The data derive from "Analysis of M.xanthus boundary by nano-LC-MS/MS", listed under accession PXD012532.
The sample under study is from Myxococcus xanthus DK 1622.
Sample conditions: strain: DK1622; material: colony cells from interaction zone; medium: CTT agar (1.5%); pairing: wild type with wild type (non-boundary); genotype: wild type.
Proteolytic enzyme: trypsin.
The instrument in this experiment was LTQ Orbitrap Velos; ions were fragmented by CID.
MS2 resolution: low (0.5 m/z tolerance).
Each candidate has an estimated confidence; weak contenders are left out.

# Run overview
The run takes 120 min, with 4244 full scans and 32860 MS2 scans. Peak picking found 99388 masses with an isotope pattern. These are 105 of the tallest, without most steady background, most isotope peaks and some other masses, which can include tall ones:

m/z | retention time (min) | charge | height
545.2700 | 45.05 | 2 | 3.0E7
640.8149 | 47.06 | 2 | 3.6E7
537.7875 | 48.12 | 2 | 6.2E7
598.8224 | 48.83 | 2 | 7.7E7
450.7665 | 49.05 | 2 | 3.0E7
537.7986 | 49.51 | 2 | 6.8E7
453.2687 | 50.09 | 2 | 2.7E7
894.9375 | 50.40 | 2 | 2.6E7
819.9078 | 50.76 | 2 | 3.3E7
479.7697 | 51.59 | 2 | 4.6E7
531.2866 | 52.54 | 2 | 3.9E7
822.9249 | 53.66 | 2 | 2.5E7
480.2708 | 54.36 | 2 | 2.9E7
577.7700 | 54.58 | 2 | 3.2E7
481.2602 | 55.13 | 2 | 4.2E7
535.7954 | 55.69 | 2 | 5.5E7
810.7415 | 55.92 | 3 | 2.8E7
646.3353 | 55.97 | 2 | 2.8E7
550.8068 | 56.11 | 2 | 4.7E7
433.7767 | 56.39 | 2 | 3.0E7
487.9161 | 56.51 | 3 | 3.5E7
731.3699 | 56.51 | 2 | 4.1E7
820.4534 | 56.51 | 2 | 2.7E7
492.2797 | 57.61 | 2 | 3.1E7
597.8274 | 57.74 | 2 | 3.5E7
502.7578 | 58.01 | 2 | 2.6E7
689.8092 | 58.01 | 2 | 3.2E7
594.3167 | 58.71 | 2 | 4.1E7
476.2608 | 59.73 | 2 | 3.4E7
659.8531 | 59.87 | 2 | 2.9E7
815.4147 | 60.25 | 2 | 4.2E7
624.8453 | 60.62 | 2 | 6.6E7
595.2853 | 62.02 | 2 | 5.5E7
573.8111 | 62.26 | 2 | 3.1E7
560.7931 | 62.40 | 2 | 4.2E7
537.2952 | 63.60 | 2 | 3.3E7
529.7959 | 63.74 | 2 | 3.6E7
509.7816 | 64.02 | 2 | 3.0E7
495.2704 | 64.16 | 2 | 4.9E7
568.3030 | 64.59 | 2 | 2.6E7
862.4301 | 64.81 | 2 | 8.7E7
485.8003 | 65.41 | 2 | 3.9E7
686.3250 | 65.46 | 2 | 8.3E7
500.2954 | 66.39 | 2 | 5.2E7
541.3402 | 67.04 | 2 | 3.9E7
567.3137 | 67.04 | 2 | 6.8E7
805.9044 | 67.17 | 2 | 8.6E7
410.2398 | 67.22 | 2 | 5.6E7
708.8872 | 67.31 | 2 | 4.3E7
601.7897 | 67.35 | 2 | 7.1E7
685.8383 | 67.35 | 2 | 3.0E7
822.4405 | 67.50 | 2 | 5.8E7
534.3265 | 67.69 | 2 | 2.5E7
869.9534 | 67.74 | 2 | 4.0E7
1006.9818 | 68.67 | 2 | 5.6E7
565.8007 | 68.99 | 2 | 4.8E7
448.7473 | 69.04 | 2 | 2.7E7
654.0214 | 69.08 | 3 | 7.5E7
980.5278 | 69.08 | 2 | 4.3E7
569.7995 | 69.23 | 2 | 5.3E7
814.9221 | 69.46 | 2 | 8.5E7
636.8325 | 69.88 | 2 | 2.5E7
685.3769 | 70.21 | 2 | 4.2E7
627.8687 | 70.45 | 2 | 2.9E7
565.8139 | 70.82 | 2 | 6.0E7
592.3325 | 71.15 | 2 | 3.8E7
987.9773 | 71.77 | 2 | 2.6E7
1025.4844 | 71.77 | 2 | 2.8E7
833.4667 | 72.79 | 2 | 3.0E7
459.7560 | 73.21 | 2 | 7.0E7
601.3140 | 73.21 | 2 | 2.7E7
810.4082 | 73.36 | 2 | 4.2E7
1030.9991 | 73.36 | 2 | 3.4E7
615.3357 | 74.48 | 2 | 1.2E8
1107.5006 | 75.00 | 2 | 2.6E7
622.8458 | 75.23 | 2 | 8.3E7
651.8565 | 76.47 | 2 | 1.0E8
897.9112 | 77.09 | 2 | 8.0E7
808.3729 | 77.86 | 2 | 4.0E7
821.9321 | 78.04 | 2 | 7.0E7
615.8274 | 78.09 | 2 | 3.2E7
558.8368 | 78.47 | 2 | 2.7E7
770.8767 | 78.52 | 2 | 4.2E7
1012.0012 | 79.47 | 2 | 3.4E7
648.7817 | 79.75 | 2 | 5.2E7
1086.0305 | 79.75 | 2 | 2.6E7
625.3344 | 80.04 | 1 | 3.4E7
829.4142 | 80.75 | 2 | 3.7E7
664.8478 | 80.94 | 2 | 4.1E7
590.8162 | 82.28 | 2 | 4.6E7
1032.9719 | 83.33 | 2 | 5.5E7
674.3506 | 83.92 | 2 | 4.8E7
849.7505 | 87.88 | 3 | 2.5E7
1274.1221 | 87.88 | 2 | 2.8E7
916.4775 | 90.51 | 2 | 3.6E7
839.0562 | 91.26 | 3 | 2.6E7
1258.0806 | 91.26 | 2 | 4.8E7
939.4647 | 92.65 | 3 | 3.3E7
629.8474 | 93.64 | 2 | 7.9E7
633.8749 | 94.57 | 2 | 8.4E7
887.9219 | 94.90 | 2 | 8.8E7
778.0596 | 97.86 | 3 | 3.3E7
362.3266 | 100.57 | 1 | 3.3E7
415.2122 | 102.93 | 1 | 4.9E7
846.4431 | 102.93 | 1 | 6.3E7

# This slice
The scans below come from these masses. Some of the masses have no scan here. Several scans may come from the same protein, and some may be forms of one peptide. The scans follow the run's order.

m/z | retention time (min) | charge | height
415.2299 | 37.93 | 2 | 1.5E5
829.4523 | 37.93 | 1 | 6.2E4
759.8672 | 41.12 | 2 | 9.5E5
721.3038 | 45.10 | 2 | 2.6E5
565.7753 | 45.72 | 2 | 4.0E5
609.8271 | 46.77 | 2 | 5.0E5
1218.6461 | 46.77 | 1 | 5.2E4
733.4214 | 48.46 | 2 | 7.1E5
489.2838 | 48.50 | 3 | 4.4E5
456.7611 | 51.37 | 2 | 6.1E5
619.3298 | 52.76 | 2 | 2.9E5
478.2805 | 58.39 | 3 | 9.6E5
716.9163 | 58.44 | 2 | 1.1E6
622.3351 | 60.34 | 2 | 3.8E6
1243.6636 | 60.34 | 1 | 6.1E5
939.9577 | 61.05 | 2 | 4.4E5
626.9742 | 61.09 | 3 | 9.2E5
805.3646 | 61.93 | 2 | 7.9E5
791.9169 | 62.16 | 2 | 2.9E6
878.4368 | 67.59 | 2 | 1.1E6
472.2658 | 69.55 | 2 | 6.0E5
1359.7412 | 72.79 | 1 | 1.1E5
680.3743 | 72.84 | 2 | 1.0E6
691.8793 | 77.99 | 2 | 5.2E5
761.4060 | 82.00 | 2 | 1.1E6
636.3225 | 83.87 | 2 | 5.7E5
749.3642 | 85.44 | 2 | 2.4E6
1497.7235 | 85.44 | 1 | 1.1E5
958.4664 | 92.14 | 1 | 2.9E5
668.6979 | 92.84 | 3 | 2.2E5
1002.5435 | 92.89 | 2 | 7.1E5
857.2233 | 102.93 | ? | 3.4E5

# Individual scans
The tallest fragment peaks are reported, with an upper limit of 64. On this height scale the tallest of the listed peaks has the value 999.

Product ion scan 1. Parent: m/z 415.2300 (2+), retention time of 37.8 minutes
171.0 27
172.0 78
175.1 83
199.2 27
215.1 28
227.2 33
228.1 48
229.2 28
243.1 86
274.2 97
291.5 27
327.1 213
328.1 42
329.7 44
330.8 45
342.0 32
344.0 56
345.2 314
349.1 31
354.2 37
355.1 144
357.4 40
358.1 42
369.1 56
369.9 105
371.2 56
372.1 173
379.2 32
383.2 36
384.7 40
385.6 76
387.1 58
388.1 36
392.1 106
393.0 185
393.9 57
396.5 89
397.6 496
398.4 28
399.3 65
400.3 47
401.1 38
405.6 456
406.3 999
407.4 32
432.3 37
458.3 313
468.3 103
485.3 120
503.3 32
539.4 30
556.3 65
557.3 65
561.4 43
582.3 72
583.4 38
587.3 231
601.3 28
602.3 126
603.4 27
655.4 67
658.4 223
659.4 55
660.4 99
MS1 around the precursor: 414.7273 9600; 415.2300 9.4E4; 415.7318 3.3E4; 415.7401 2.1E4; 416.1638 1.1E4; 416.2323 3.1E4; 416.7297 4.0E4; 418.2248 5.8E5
Explained peaks: y1 +R = 175.1, y2 +V = 274.2, y3 +A = 345.2, y4 +I = 458.3, y5 +E = 587.3, y6 +A = 658.4, b2 +GN = 172.0, b3 +A = 243.1, b4 +E = 372.1, b5 +I = 485.3, b6 +A = 556.3, b7 +V = 655.4, b4-H2O = 354.2, b4-NH3 = 355.1, b5-NH3 = 468.3, a3 = 215.1, precursor-H2O++ = 406.3, y6 iso1 = 659.4
Rank 1: GNAEIAVR
Posterior probability: 99%

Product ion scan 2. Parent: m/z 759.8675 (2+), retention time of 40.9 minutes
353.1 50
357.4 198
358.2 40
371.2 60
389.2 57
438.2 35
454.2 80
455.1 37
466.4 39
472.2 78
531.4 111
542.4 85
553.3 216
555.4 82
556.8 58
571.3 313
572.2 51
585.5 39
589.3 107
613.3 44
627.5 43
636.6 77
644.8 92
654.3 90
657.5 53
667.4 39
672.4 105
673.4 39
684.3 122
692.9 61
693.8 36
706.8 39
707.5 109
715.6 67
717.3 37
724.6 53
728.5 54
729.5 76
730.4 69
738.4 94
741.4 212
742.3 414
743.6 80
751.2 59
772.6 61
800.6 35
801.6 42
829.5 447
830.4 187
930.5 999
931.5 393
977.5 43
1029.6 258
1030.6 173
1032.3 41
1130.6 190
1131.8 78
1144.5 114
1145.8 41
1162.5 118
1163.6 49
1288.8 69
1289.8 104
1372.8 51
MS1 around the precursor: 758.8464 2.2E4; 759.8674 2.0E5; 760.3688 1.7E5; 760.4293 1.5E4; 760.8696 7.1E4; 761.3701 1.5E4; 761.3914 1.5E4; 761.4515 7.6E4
Explained peaks: y3 +PIK = 357.4, y5 +GQ = 542.4, y6 +D = 657.5, y8 +GD = 829.5, y9 +T = 930.5, y10 +V = 1029.6, y11 +T = 1130.6, y13 +GT = 1288.8, y13++ = 644.8, b4 = 389.2, b6 +TV = 589.3, b10 = 977.5, b12 +GQ = 1162.5, b4-H2O = 371.2, b5-H2O = 472.2, b6-H2O = 571.3, b7-H2O = 672.4, b8-H2O = 729.5, b12-H2O = 1144.5, y3 iso1 = 358.2, b6-H2O iso1 = 572.2, b7-H2O iso1 = 673.4, y8 iso1 = 830.4, y9 iso1 = 931.5, y10 iso1 = 1030.6, y11 iso1 = 1131.8, b12 iso1 = 1163.6
Rank 1: TEGTTVTGDDGQPIK
Posterior probability: 99%

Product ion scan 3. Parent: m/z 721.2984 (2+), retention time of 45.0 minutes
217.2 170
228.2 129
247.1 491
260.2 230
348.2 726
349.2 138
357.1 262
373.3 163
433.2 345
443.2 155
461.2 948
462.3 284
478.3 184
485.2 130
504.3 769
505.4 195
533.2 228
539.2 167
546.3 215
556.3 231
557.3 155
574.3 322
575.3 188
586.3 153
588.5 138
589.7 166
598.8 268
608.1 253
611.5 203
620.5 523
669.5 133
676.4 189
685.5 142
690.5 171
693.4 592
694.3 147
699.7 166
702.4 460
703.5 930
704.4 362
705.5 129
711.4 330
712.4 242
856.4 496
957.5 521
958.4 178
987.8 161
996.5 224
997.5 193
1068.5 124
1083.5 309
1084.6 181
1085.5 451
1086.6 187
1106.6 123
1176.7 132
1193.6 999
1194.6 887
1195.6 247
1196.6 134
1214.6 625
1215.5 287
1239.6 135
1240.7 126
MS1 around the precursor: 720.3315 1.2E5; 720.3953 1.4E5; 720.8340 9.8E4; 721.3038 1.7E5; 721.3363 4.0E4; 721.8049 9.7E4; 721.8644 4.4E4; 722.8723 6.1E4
Explained peaks: y4 = 533.2, y5 +C(+57.02) = 693.4, y6 +Y = 856.4, y7 +T = 957.5, y8 +Q = 1085.5, y9 +E = 1214.6, b2 +NI = 228.2, b3 +E = 357.1, b4 +Q = 485.2, b5 +T = 586.3, y5 iso1 = 694.3, y7 iso1 = 958.4, y8 iso1 = 1086.6, y9 iso1 = 1215.5
Rank 1: NIEQTYC(+57.02)ENDR
Posterior probability: 90%

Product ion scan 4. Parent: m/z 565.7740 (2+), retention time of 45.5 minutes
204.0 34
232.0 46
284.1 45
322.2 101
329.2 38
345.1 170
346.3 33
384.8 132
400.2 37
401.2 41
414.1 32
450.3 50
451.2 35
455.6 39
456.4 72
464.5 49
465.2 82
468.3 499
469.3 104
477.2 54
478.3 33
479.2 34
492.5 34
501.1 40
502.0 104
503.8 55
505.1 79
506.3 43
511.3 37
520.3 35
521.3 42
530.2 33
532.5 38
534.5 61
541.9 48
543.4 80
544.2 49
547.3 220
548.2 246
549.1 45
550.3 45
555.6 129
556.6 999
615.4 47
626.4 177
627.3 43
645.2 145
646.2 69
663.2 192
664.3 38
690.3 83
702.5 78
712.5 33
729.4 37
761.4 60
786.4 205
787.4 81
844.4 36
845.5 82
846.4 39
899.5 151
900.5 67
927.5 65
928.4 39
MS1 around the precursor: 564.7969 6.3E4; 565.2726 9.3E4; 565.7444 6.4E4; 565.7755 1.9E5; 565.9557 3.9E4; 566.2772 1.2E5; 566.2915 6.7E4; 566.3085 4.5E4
Explained peaks: y4 = 468.3, y6 +GT = 626.4, y7 +C(+57.02) = 786.4, y8 +L = 899.5, b2 +C(+57.02)A = 232.0, b3 +L = 345.1, b4 +C(+57.02) = 505.1, b6 +GT = 663.2, y7-H2O++ = 384.8, b6-H2O = 645.2, a2 = 204.0, a4 = 477.2, precursor-H2O++ = 556.6, y4 iso1 = 469.3, y6 iso1 = 627.3, b6-H2O iso1 = 646.2, b6 iso1 = 664.3, y7 iso1 = 787.4, y8 iso1 = 900.5
Rank 1: C(+57.02)ALC(+57.02)GTPPVR
Posterior probability: 90%

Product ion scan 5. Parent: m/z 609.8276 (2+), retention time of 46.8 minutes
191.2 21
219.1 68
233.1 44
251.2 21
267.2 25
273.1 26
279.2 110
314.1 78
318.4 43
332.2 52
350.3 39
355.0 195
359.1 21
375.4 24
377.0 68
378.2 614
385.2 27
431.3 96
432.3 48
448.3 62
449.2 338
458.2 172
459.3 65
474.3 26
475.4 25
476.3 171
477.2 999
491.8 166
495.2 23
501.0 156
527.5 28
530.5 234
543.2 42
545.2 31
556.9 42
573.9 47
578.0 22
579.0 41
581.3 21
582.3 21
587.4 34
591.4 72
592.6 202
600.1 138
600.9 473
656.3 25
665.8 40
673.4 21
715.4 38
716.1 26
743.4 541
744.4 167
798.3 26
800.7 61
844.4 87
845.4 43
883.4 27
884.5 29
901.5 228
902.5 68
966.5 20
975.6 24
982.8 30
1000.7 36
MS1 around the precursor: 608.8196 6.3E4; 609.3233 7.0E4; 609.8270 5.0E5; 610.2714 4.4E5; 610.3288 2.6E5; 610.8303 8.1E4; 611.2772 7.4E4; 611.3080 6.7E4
Explained peaks: y4 = 474.3, y7 +PTA = 743.4, y8 +T = 844.4, y9 +G = 901.5, y10++ +V = 501.0, b2 +FA = 219.1, b5 +VGT = 476.3, y3-H2O = 385.2, y9-H2O = 883.4, y9-NH3 = 884.5, y10-H2O++ = 491.8, b5-H2O = 458.2, b7-H2O = 656.3, a2 = 191.2, a5 = 448.3, precursor-H2O++ = 600.9, y7 iso1 = 744.4, y8 iso1 = 845.4, y9 iso1 = 902.5
Rank 1: FAVGTPTAAQQK
Posterior probability: 99%

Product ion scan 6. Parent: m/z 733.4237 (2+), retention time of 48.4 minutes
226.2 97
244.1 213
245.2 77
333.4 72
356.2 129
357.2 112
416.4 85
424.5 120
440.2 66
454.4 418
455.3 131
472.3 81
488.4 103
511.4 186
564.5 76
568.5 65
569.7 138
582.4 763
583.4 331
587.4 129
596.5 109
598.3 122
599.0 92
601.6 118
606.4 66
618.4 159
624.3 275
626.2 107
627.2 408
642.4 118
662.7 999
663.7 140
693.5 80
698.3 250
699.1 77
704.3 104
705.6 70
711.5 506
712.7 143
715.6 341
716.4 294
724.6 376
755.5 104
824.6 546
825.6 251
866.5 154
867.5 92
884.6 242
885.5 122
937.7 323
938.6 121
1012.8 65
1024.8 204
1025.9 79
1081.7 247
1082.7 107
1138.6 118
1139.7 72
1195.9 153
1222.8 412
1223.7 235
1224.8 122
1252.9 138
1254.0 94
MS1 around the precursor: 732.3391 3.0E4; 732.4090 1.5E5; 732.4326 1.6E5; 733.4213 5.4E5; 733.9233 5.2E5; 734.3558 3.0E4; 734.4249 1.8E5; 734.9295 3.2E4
Explained peaks: y2 +PK = 244.1, y4 +PL = 454.4, y5 +K = 582.4, y6 +E = 711.5, y7 +I = 824.6, y8 +I = 937.7, y9 +S = 1024.8, y10 +G = 1081.7, y12 +GG = 1195.9, y13 +G = 1252.9, y13++ = 627.2, y14++ +A = 662.7, b9 = 642.4, b10 +I = 755.5, b11 +E = 884.6, b12 +K = 1012.8, b14 +PL = 1222.8, y2-H2O = 226.2, y5-H2O = 564.5, y6-H2O = 693.5, b9-H2O = 624.3, b11-H2O = 866.5, precursor-H2O++ = 724.6, y4 iso1 = 455.3, y5 iso1 = 583.4, y6 iso1 = 712.7, y7 iso1 = 825.6, b11-H2O iso1 = 867.5, b11 iso1 = 885.5, y8 iso1 = 938.6, y9 iso1 = 1025.9, y10 iso1 = 1082.7, b14 iso1 = 1223.7, y13 iso1 = 1254.0
Rank 1: AAAGGGGSIIEKPLPK
Posterior probability: 99%

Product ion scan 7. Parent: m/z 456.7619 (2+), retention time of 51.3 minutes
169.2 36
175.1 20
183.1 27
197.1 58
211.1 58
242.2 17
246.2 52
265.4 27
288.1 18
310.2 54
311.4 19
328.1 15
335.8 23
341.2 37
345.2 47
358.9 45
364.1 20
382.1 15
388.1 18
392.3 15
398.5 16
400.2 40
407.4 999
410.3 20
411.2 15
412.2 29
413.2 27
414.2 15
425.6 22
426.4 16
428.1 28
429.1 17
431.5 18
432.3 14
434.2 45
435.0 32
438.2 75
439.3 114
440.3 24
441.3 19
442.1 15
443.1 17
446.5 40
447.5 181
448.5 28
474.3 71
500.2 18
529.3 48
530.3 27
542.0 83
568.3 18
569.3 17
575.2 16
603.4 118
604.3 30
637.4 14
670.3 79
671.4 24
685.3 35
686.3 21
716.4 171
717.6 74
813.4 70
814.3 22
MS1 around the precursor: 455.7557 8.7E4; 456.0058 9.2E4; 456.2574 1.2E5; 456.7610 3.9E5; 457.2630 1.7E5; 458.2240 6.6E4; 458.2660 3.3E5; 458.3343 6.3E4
Explained peaks: y3 +GLR = 345.2, y4 +E = 474.3, y5 +E = 603.4, y6 +L = 716.4, y7 +P = 813.4, y7++ = 407.4, b2 +VP = 197.1, b3 +L = 310.2, b4 +E = 439.3, a2 = 169.2, precursor-H2O++ = 447.5, b4 iso1 = 440.3, y5 iso1 = 604.3, y7 iso1 = 814.3
Rank 1: VPLEEGLR
Posterior probability: 99%

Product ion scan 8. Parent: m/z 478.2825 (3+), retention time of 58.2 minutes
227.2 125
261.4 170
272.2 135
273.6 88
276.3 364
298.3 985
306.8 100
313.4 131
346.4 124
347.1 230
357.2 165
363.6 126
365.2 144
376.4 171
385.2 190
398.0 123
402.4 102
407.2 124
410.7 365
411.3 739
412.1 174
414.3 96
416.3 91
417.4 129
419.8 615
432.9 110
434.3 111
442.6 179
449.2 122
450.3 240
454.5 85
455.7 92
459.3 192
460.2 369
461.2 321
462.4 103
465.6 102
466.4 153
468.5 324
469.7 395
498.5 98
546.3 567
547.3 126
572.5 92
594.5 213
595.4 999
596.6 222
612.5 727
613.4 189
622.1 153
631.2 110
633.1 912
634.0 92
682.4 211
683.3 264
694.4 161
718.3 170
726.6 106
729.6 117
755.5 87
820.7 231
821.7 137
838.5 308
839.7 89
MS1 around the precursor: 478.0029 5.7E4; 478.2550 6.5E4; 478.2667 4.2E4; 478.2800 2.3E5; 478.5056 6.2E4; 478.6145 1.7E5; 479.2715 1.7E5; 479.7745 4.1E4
Explained peaks: y2 +PR = 272.2, y3 +L = 385.2, y4 +L = 498.5, y5 +P = 595.4, y7++ +PE = 411.3, b6 = 612.5, b6++ = 306.8, b8 +PE = 838.5, b8++ = 419.8, b9++ +P = 468.5, y5 iso1 = 596.6, b6 iso1 = 613.4, b8 iso1 = 839.7
Rank 1: SRPIGTPEPLLPR
Posterior probability: 99%

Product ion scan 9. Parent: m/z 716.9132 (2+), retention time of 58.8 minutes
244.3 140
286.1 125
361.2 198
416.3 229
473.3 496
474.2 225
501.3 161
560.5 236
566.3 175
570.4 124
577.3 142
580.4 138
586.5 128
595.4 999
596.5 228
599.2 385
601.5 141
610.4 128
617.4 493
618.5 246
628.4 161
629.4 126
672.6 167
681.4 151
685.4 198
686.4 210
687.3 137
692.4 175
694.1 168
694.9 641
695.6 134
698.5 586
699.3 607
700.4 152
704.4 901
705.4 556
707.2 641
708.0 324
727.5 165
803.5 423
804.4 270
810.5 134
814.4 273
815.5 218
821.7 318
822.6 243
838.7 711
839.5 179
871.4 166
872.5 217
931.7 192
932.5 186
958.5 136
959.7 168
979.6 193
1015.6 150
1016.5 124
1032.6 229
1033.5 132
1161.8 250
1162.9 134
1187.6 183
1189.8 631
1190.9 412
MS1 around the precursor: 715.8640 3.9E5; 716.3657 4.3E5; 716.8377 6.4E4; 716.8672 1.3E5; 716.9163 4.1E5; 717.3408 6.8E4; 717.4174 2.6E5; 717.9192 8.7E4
Explained peaks: y5 = 595.4, y7 +PE = 821.7, y9 +GT = 979.6, y11 +PI = 1189.8, b2 +SR = 244.3, b11 = 1161.8, b7-NH3 = 692.4, a7 = 681.4, a8 = 810.5, y5 iso1 = 596.5, b11 iso1 = 1162.9, y11 iso1 = 1190.9
Rank 1: SRPIGTPEPLLPR
Posterior probability: 99%

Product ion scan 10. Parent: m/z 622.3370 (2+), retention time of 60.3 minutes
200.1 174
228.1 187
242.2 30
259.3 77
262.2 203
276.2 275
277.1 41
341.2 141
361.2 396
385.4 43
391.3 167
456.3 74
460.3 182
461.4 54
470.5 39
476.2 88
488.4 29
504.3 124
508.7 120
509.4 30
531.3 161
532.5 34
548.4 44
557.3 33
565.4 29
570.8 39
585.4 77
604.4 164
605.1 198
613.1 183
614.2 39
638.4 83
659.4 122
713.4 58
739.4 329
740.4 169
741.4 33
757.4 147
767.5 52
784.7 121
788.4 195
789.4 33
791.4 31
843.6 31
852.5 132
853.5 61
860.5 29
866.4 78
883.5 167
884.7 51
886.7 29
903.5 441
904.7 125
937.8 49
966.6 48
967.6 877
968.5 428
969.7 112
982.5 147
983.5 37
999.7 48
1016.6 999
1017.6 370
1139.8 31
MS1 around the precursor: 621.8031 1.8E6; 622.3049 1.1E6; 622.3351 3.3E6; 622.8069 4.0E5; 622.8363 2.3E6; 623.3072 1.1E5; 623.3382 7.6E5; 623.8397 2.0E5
Explained peaks: y2 +SR = 262.2, y3 +V = 361.2, y4 +V = 460.3, y5 +A = 531.3, y6 +Q = 659.4, y7 +E = 788.4, y8 +D = 903.5, y9 +L = 1016.6, y9++ = 508.7, y10++ +I = 565.4, b2 +NI = 228.1, b3 +L = 341.2, b4 +D = 456.3, b5 +E = 585.4, b6 +Q = 713.4, b8 +AV = 883.5, b9 +V = 982.5, b7-NH3 = 767.5, b8-NH3 = 866.4, a2 = 200.1, a5 = 557.3, y4 iso1 = 461.4, y5 iso1 = 532.5, y7 iso1 = 789.4, b8 iso1 = 884.7, y8 iso1 = 904.7, b9 iso1 = 983.5, y9 iso1 = 1017.6
Rank 1: NILDEQAVVSR
Posterior probability: 99%

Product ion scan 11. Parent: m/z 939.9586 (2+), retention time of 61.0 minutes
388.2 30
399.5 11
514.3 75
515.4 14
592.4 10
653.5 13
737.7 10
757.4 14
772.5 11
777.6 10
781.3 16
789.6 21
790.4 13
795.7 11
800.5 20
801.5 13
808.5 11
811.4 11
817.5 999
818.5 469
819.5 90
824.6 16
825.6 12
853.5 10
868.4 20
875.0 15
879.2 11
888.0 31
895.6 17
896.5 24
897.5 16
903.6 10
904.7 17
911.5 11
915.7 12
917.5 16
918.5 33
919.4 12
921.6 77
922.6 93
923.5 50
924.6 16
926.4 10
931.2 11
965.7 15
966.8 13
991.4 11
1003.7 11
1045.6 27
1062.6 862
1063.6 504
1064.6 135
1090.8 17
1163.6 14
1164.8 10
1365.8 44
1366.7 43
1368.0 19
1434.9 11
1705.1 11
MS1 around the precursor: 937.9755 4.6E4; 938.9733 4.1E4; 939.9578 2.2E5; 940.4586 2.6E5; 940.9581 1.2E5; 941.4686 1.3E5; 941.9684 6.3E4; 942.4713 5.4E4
Explained peaks: y3 +NVR = 388.2, y7 = 817.5, y12 = 1365.8, b4 = 514.3, b6 +FQ = 789.6, b9 +SAD = 1062.6, b9-NH3 = 1045.6, b4 iso1 = 515.4, b6 iso1 = 790.4, y7 iso1 = 818.5, b9 iso1 = 1063.6, y12 iso1 = 1366.7
Rank 1: LREDFQSADPQFGNVR
Posterior probability: 99%

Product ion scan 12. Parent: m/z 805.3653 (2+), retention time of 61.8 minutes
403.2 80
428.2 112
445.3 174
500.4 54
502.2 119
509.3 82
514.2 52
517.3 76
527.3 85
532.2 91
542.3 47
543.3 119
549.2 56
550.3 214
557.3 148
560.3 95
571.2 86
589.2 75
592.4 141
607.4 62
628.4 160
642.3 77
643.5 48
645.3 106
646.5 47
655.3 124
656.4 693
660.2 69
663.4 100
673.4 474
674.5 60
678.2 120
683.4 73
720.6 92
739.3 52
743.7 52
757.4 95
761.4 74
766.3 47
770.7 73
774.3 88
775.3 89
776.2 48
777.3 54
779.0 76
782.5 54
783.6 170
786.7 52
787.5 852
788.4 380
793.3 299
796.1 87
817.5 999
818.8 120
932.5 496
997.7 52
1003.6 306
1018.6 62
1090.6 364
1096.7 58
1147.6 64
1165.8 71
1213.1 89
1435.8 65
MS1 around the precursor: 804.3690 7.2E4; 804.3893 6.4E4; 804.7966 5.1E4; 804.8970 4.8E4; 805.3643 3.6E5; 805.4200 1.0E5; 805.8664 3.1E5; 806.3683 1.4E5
Explained peaks: y4 = 445.3, y5 +F = 592.4, y6 +Q = 720.6, y7 +P = 817.5, y8 +D = 932.5, y9 +A = 1003.6, y10 +S = 1090.6, y12++ +FQ = 683.4, b5 = 607.4, b6 +A = 678.2, b7 +D = 793.3, y4-NH3 = 428.2, b4-H2O = 502.2, b5-H2O = 589.2, b6-H2O = 660.2, b7-H2O = 775.3, b10-H2O = 1147.6, b7-H2O iso1 = 776.2
Rank 1: EDFQSADPQFGNVR
Posterior probability: 99%

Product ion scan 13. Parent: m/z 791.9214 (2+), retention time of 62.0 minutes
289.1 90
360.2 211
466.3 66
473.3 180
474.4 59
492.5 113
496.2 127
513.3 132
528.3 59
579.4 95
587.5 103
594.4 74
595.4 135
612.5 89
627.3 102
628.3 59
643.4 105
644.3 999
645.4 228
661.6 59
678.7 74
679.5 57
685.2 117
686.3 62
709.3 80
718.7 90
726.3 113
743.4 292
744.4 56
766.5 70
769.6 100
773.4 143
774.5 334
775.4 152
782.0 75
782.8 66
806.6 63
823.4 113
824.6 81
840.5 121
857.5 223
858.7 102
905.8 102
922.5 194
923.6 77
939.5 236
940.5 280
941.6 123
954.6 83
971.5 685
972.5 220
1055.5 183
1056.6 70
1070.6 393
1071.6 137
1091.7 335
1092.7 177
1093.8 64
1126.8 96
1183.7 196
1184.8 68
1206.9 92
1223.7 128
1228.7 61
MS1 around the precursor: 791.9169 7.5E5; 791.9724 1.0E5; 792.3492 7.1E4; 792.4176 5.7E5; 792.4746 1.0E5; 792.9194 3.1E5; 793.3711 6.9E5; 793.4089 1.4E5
Explained peaks: y2 +NR = 289.1, y3 +A = 360.2, y4 +L = 473.3, y6 +GN = 644.3, y7 +V = 743.4, y8 +N = 857.5, y9 +N = 971.5, y10 +V = 1070.6, y11 +L = 1183.7, b5 = 513.3, b7 +VN = 726.3, b9 +NV = 939.5, b12 +GNL = 1223.7, b5-NH3 = 496.2, b6-H2O = 594.4, b6-NH3 = 595.4, b7-NH3 = 709.3, b8-NH3 = 823.4, b9-NH3 = 922.5, b8 or y8-NH3 = 840.5, y4 iso1 = 474.4, y6 iso1 = 645.4, y7 iso1 = 744.4, y8 iso1 = 858.7, b9-NH3 iso1 = 923.6, y9 iso1 = 972.5, y10 iso1 = 1071.6, y11 iso1 = 1184.8
Rank 1: VNGELVNNVGNLANR
Posterior probability: 99%

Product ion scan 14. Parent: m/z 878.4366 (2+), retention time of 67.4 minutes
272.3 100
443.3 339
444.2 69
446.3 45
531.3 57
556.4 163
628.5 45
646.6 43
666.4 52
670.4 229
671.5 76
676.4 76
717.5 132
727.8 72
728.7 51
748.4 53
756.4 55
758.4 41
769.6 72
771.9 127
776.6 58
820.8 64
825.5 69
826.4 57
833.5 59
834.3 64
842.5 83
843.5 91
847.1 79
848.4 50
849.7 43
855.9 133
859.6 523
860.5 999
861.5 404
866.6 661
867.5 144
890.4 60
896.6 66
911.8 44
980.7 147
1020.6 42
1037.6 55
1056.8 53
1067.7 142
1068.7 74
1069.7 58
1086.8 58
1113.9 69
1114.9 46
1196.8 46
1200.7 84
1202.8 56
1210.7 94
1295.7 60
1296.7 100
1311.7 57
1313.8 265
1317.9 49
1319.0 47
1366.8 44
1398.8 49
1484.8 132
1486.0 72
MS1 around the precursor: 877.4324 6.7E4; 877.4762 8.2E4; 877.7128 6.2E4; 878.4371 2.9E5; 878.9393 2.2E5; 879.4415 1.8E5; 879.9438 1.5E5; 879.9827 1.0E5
Explained peaks: y2 +PR = 272.3, y4 +GN = 443.3, y5 +I = 556.4, y6 +N = 670.4, y7 +V = 769.6, y8 +P = 866.6, y9 +N = 980.7, y10 +S = 1067.7, y11 +E = 1196.8, y12 +D = 1311.7, y13 +S = 1398.8, b7 = 776.6, b8 +N = 890.4, b10 +PV = 1086.8, b11 +N = 1200.7, b12 +I = 1313.8, b14 +GN = 1484.8, b7-H2O = 758.4, b12-H2O = 1295.7, b12-NH3 = 1296.7, a7 = 748.4, y4 iso1 = 444.2, y8 iso1 = 867.5, b14 iso1 = 1486.0
Rank 1: LMLSDESNPVNIGNPR
Posterior probability: 99%

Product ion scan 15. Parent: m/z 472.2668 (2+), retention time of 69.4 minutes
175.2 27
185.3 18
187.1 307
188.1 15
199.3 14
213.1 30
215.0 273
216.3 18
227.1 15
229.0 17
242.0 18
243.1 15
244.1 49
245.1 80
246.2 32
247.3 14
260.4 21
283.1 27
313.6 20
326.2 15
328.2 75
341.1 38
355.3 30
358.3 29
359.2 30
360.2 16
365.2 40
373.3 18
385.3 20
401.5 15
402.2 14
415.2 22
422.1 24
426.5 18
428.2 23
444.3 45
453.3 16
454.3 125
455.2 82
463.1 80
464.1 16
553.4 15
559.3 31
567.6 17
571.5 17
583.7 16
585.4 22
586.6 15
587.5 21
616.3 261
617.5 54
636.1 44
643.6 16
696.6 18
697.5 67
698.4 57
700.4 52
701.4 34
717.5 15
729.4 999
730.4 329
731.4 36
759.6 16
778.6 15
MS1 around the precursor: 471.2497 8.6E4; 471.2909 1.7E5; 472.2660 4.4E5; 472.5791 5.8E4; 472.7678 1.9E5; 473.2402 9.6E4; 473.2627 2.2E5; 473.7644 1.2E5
Explained peaks: y2 +PK = 244.1, y4 +WE = 559.3, y5 +G = 616.3, y6 +L = 729.4, b2 +TL = 215.0, b3 +L = 328.2, b4 +G = 385.3, b6 +WE = 700.4, y3-H2O = 355.3, a2 = 187.1, precursor-H2O++ = 463.1, y5 iso1 = 617.5, y6 iso1 = 730.4
Rank 1: TLLGWEPK
Posterior probability: 99%

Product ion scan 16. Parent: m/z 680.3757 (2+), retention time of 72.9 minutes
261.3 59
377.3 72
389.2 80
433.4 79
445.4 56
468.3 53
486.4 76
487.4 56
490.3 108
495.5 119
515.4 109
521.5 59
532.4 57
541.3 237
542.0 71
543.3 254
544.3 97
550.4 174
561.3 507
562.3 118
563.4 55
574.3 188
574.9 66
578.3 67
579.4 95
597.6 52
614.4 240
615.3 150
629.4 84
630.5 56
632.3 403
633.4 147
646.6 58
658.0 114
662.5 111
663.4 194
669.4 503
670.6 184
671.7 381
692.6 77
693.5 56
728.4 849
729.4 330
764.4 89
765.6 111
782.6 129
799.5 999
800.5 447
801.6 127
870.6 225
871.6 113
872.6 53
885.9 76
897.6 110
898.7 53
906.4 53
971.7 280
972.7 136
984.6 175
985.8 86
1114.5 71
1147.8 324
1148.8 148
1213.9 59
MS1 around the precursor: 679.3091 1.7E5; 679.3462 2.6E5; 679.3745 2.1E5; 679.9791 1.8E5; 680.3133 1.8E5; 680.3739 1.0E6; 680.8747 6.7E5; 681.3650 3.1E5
Explained peaks: y4 = 445.4, y6 +PW = 728.4, y7 +A = 799.5, y8 +A = 870.6, y9 +T = 971.7, y9++ = 486.4, y10++ +Q = 550.4, b2 +FL = 261.3, b3 +Q = 389.2, b4 +T = 490.3, b5 +A = 561.3, b6 +A = 632.3, b10 = 1114.5, y10-H2O++ = 541.3, b5-H2O = 543.3, b8-H2O = 897.6, b6-H2O or y5-NH3 = 614.4, precursor-H2O++ = 671.7, b5 iso1 = 562.3, b6 iso1 = 633.4, y7 iso1 = 800.5, y8 iso1 = 871.6, b8-H2O iso1 = 898.7, y9 iso1 = 972.7
Rank 1: FLQTAAPWAQVK
Posterior probability: 99%

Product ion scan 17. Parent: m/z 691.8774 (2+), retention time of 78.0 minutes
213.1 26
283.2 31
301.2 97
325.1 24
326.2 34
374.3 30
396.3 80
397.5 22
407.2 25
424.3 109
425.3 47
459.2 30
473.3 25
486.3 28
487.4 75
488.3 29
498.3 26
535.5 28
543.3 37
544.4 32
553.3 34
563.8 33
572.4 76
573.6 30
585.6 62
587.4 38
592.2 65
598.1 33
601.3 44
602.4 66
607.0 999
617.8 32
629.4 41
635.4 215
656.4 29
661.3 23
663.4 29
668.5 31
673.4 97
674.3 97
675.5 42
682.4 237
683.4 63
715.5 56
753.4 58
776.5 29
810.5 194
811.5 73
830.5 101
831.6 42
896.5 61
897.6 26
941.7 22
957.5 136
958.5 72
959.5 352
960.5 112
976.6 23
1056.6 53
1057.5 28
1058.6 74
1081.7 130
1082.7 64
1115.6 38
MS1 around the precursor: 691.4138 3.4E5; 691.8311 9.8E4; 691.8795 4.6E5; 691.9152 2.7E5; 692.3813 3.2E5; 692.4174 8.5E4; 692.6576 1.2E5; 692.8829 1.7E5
Explained peaks: y3 +NLK = 374.3, y4 +L = 487.4, y5 +D = 602.4, y6 +L = 715.5, y7 +D = 830.5, y8 +E = 959.5, y9 +V = 1058.6, y10 +G = 1115.6, y11++ +P = 607.0, y12++ +G = 635.4, b4 = 325.1, b5 +V = 424.3, b6 +E = 553.3, b7 +D = 668.5, b9 +LD = 896.5, a5 = 396.3, a8 = 753.4, y4 iso1 = 488.3, y7 iso1 = 831.6, b9 iso1 = 897.6, y8 iso1 = 960.5
Rank 1: LGPGVEDLDLNLK
Posterior probability: 99%

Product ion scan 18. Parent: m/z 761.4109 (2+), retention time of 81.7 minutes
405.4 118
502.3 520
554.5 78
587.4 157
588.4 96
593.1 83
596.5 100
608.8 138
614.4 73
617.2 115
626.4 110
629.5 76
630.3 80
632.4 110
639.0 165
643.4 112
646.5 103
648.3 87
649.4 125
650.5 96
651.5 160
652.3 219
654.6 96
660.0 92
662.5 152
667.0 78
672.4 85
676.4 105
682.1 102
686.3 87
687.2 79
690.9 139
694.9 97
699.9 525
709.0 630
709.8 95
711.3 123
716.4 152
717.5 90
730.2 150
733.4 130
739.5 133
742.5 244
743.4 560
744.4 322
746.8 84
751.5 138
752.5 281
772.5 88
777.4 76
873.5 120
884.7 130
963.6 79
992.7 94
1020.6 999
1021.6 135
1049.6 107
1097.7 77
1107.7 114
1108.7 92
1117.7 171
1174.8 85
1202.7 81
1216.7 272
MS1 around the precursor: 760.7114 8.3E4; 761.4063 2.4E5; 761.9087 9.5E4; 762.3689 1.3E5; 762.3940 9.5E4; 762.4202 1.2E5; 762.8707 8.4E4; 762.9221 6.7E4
Explained peaks: y6 = 649.4, y10 = 963.6, y11 +G = 1020.6, b8 = 772.5, b9 +T = 873.5, b12 +FPV = 1216.7, b14++ +SL = 709.0, y4 or b3 = 405.4, y5 or b4 = 502.3, y12 or b11 = 1117.7, precursor-H2O++ = 752.5, y11 iso1 = 1021.6
Rank 1: TFRPGGGVTFPVSLS
Posterior probability: 99%

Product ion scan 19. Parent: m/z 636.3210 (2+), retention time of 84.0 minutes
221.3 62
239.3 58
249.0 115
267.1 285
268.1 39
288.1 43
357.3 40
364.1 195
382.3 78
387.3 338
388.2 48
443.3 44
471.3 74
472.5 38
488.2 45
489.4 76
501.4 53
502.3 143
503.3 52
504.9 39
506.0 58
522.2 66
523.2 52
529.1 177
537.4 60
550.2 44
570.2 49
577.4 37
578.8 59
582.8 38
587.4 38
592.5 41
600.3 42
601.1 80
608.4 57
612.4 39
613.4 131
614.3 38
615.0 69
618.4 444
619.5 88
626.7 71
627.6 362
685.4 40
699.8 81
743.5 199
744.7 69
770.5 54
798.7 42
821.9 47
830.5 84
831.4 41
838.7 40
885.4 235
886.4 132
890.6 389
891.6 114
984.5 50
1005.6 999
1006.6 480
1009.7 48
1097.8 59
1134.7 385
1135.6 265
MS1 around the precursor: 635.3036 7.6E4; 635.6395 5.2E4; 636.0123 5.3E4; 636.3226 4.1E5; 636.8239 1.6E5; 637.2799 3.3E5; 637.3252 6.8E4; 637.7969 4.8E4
Explained peaks: y2 +LR = 288.1, y3 +V = 387.3, y4 +D = 502.3, y6 +LQ = 743.5, y7 +F = 890.6, y8 +D = 1005.6, y9 +E = 1134.7, b2 +HE = 267.1, b3 +D = 382.3, b4 +F = 529.1, b6 +LQ = 770.5, b7 +D = 885.4, b8 +V = 984.5, y5-H2O = 612.4, y5-NH3 = 613.4, b2-H2O = 249.0, b3-H2O = 364.1, a2 = 239.3, precursor-H2O++ = 627.6, y3 iso1 = 388.2, y6 iso1 = 744.7, b7 iso1 = 886.4, y7 iso1 = 891.6, y8 iso1 = 1006.6, y9 iso1 = 1135.6
Rank 1: HEDFLQDVLR
Posterior probability: 99%

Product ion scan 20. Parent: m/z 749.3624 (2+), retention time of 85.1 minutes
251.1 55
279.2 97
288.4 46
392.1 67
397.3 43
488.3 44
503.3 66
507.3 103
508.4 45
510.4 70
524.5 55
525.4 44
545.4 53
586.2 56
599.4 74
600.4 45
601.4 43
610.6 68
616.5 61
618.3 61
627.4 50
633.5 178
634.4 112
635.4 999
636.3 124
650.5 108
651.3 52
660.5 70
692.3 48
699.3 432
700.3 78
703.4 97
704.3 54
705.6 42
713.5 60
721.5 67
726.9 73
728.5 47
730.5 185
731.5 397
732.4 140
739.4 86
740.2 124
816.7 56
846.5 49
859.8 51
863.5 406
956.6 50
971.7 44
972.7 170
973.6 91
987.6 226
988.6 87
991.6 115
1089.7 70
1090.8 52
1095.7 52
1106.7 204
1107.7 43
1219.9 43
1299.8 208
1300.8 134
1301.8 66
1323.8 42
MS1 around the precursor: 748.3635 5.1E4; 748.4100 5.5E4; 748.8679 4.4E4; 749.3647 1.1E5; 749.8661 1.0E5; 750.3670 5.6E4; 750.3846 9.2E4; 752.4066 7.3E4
Explained peaks: y2 +LR = 288.4, y5 +PSY = 635.4, y8 +QLD = 991.6, y9 +D = 1106.7, b2 +DY = 279.2, b3 +L = 392.1, b4 +D = 507.3, b11 = 1323.8, b5-NH3 = 618.3, b6-H2O = 730.5, b6-NH3 = 731.5, a2 = 251.1, y7 or b7 = 863.5, precursor-H2O++ = 740.2, b4 iso1 = 508.4, y5 iso1 = 636.3, y9 iso1 = 1107.7
Rank 1: DYLDQLDPSYLR
Posterior probability: 99%

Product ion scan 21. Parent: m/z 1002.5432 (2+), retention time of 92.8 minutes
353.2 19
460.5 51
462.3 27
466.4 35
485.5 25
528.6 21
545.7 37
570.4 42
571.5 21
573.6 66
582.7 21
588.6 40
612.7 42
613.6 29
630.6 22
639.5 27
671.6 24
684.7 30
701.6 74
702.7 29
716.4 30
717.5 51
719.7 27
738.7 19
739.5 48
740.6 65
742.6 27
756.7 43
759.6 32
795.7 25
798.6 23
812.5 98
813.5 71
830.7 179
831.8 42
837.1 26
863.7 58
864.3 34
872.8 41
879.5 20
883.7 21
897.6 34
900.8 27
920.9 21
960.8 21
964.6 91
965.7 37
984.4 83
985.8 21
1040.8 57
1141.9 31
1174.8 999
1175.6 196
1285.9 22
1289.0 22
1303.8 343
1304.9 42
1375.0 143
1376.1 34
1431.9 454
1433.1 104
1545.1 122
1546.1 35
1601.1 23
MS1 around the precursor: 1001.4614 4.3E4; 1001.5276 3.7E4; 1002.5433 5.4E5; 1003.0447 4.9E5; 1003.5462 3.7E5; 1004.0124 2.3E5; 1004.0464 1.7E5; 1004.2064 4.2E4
Explained peaks: y6 = 588.6, y8 +FQ = 863.7, y9 +T = 964.6, y11 +PL = 1174.8, y12 +E = 1303.8, y13 +A = 1375.0, y14 +G = 1431.9, y15 +L = 1545.1, y17++ +AQ = 872.8, b4 = 460.5, b5 +L = 573.6, b6 +G = 630.6, b7 +A = 701.6, b8 +E = 830.7, b10 +PL = 1040.8, b11 +T = 1141.9, b12 +F = 1289.0, b15 +QAL = 1601.1, y12-H2O = 1285.9, b7-NH3 = 684.7, b8-H2O = 812.5, a5 = 545.7, b7 iso1 = 702.7, b8 iso1 = 831.8, y9 iso1 = 965.7, y11 iso1 = 1175.6, y12 iso1 = 1304.9, y13 iso1 = 1376.1, y14 iso1 = 1433.1, y15 iso1 = 1546.1
Rank 1: LFAQLGAEPLTFQALEGAK
Posterior probability: 99%

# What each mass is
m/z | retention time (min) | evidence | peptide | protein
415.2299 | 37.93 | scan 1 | GNAEIAVR | Cyclic nucleotide-binding domain protein (Q1D8V4)
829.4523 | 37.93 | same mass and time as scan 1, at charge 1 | GNAEIAVR | Cyclic nucleotide-binding domain protein (Q1D8V4)
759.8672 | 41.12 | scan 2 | TEGTTVTGDDGQPIK | Lipoprotein (Q1DA26)
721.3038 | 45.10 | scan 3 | NIEQTYC(+57.02)ENDR | metG
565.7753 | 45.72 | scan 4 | C(+57.02)ALC(+57.02)GTPPVR | metG
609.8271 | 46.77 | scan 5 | FAVGTPTAAQQK | Lipoprotein (Q1DA26)
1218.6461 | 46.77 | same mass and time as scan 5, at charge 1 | FAVGTPTAAQQK | Lipoprotein (Q1DA26)
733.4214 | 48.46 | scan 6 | AAAGGGGSIIEKPLPK | NAD-dependent epimerase/dehydratase family protein (Q1D6M3)
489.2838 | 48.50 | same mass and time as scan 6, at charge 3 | AAAGGGGSIIEKPLPK | NAD-dependent epimerase/dehydratase family protein (Q1D6M3)
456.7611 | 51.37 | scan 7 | VPLEEGLR | NAD-dependent epimerase/dehydratase family protein (Q1D6M3)
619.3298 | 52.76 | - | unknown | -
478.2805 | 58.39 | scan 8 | SRPIGTPEPLLPR | metG
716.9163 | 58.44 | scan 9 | SRPIGTPEPLLPR | metG
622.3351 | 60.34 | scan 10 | NILDEQAVVSR | TonB dependent receptor (Q1D2E5)
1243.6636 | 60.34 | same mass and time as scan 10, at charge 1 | NILDEQAVVSR | TonB dependent receptor (Q1D2E5)
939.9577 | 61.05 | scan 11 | LREDFQSADPQFGNVR | TonB dependent receptor (Q1D2E5)
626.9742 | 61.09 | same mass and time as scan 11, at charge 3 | LREDFQSADPQFGNVR | TonB dependent receptor (Q1D2E5)
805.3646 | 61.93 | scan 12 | EDFQSADPQFGNVR | TonB dependent receptor (Q1D2E5)
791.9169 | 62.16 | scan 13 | VNGELVNNVGNLANR | metG
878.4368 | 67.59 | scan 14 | LMLSDESNPVNIGNPR | NAD-dependent epimerase/dehydratase family protein (Q1D6M3)
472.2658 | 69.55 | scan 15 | TLLGWEPK | NAD-dependent epimerase/dehydratase family protein (Q1D6M3)
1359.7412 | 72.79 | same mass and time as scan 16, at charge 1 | FLQTAAPWAQVK | metG
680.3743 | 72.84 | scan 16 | FLQTAAPWAQVK | metG
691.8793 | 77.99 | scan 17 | LGPGVEDLDLNLK | metG
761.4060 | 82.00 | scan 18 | TFRPGGGVTFPVSLS | TonB dependent receptor (Q1D2E5)
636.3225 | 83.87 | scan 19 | HEDFLQDVLR | metG
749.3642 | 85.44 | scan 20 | DYLDQLDPSYLR | metG
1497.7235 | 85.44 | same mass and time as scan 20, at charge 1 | DYLDQLDPSYLR | metG
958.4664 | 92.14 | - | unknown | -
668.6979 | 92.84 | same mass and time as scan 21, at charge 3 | LFAQLGAEPLTFQALEGAK | metG
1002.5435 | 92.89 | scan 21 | LFAQLGAEPLTFQALEGAK | metG
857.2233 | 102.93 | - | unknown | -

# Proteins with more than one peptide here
- Scans 2 and 5: 2 peptides of Lipoprotein (MXAN_2276, Q1DA26). These scans cover residues 132-158 of its 166 residues.
- Scans 3, 4, 8, 9, 13, 16, 17, 19, 20 and 21: 9 peptides of Methionine--tRNA ligase (metG, Q1D8K2). These scans cover residues 121-131, 173-182, 195-204, 344-355, 362-374, 380-394, 456-467, 502-520 and 527-539 of its 703 residues.
- Scans 6, 7, 14 and 15: 4 peptides of NAD-dependent epimerase/dehydratase family protein (MXAN_3506, Q1D6M3). These scans cover residues 230-245, 258-273 and 288-303 of its 319 residues.
- Scans 10, 11, 12 and 18: 4 peptides of TonB dependent receptor (MXAN_5023, Q1D2E5). These scans cover residues 657-671, 679-694 and 771-781 of its 802 residues.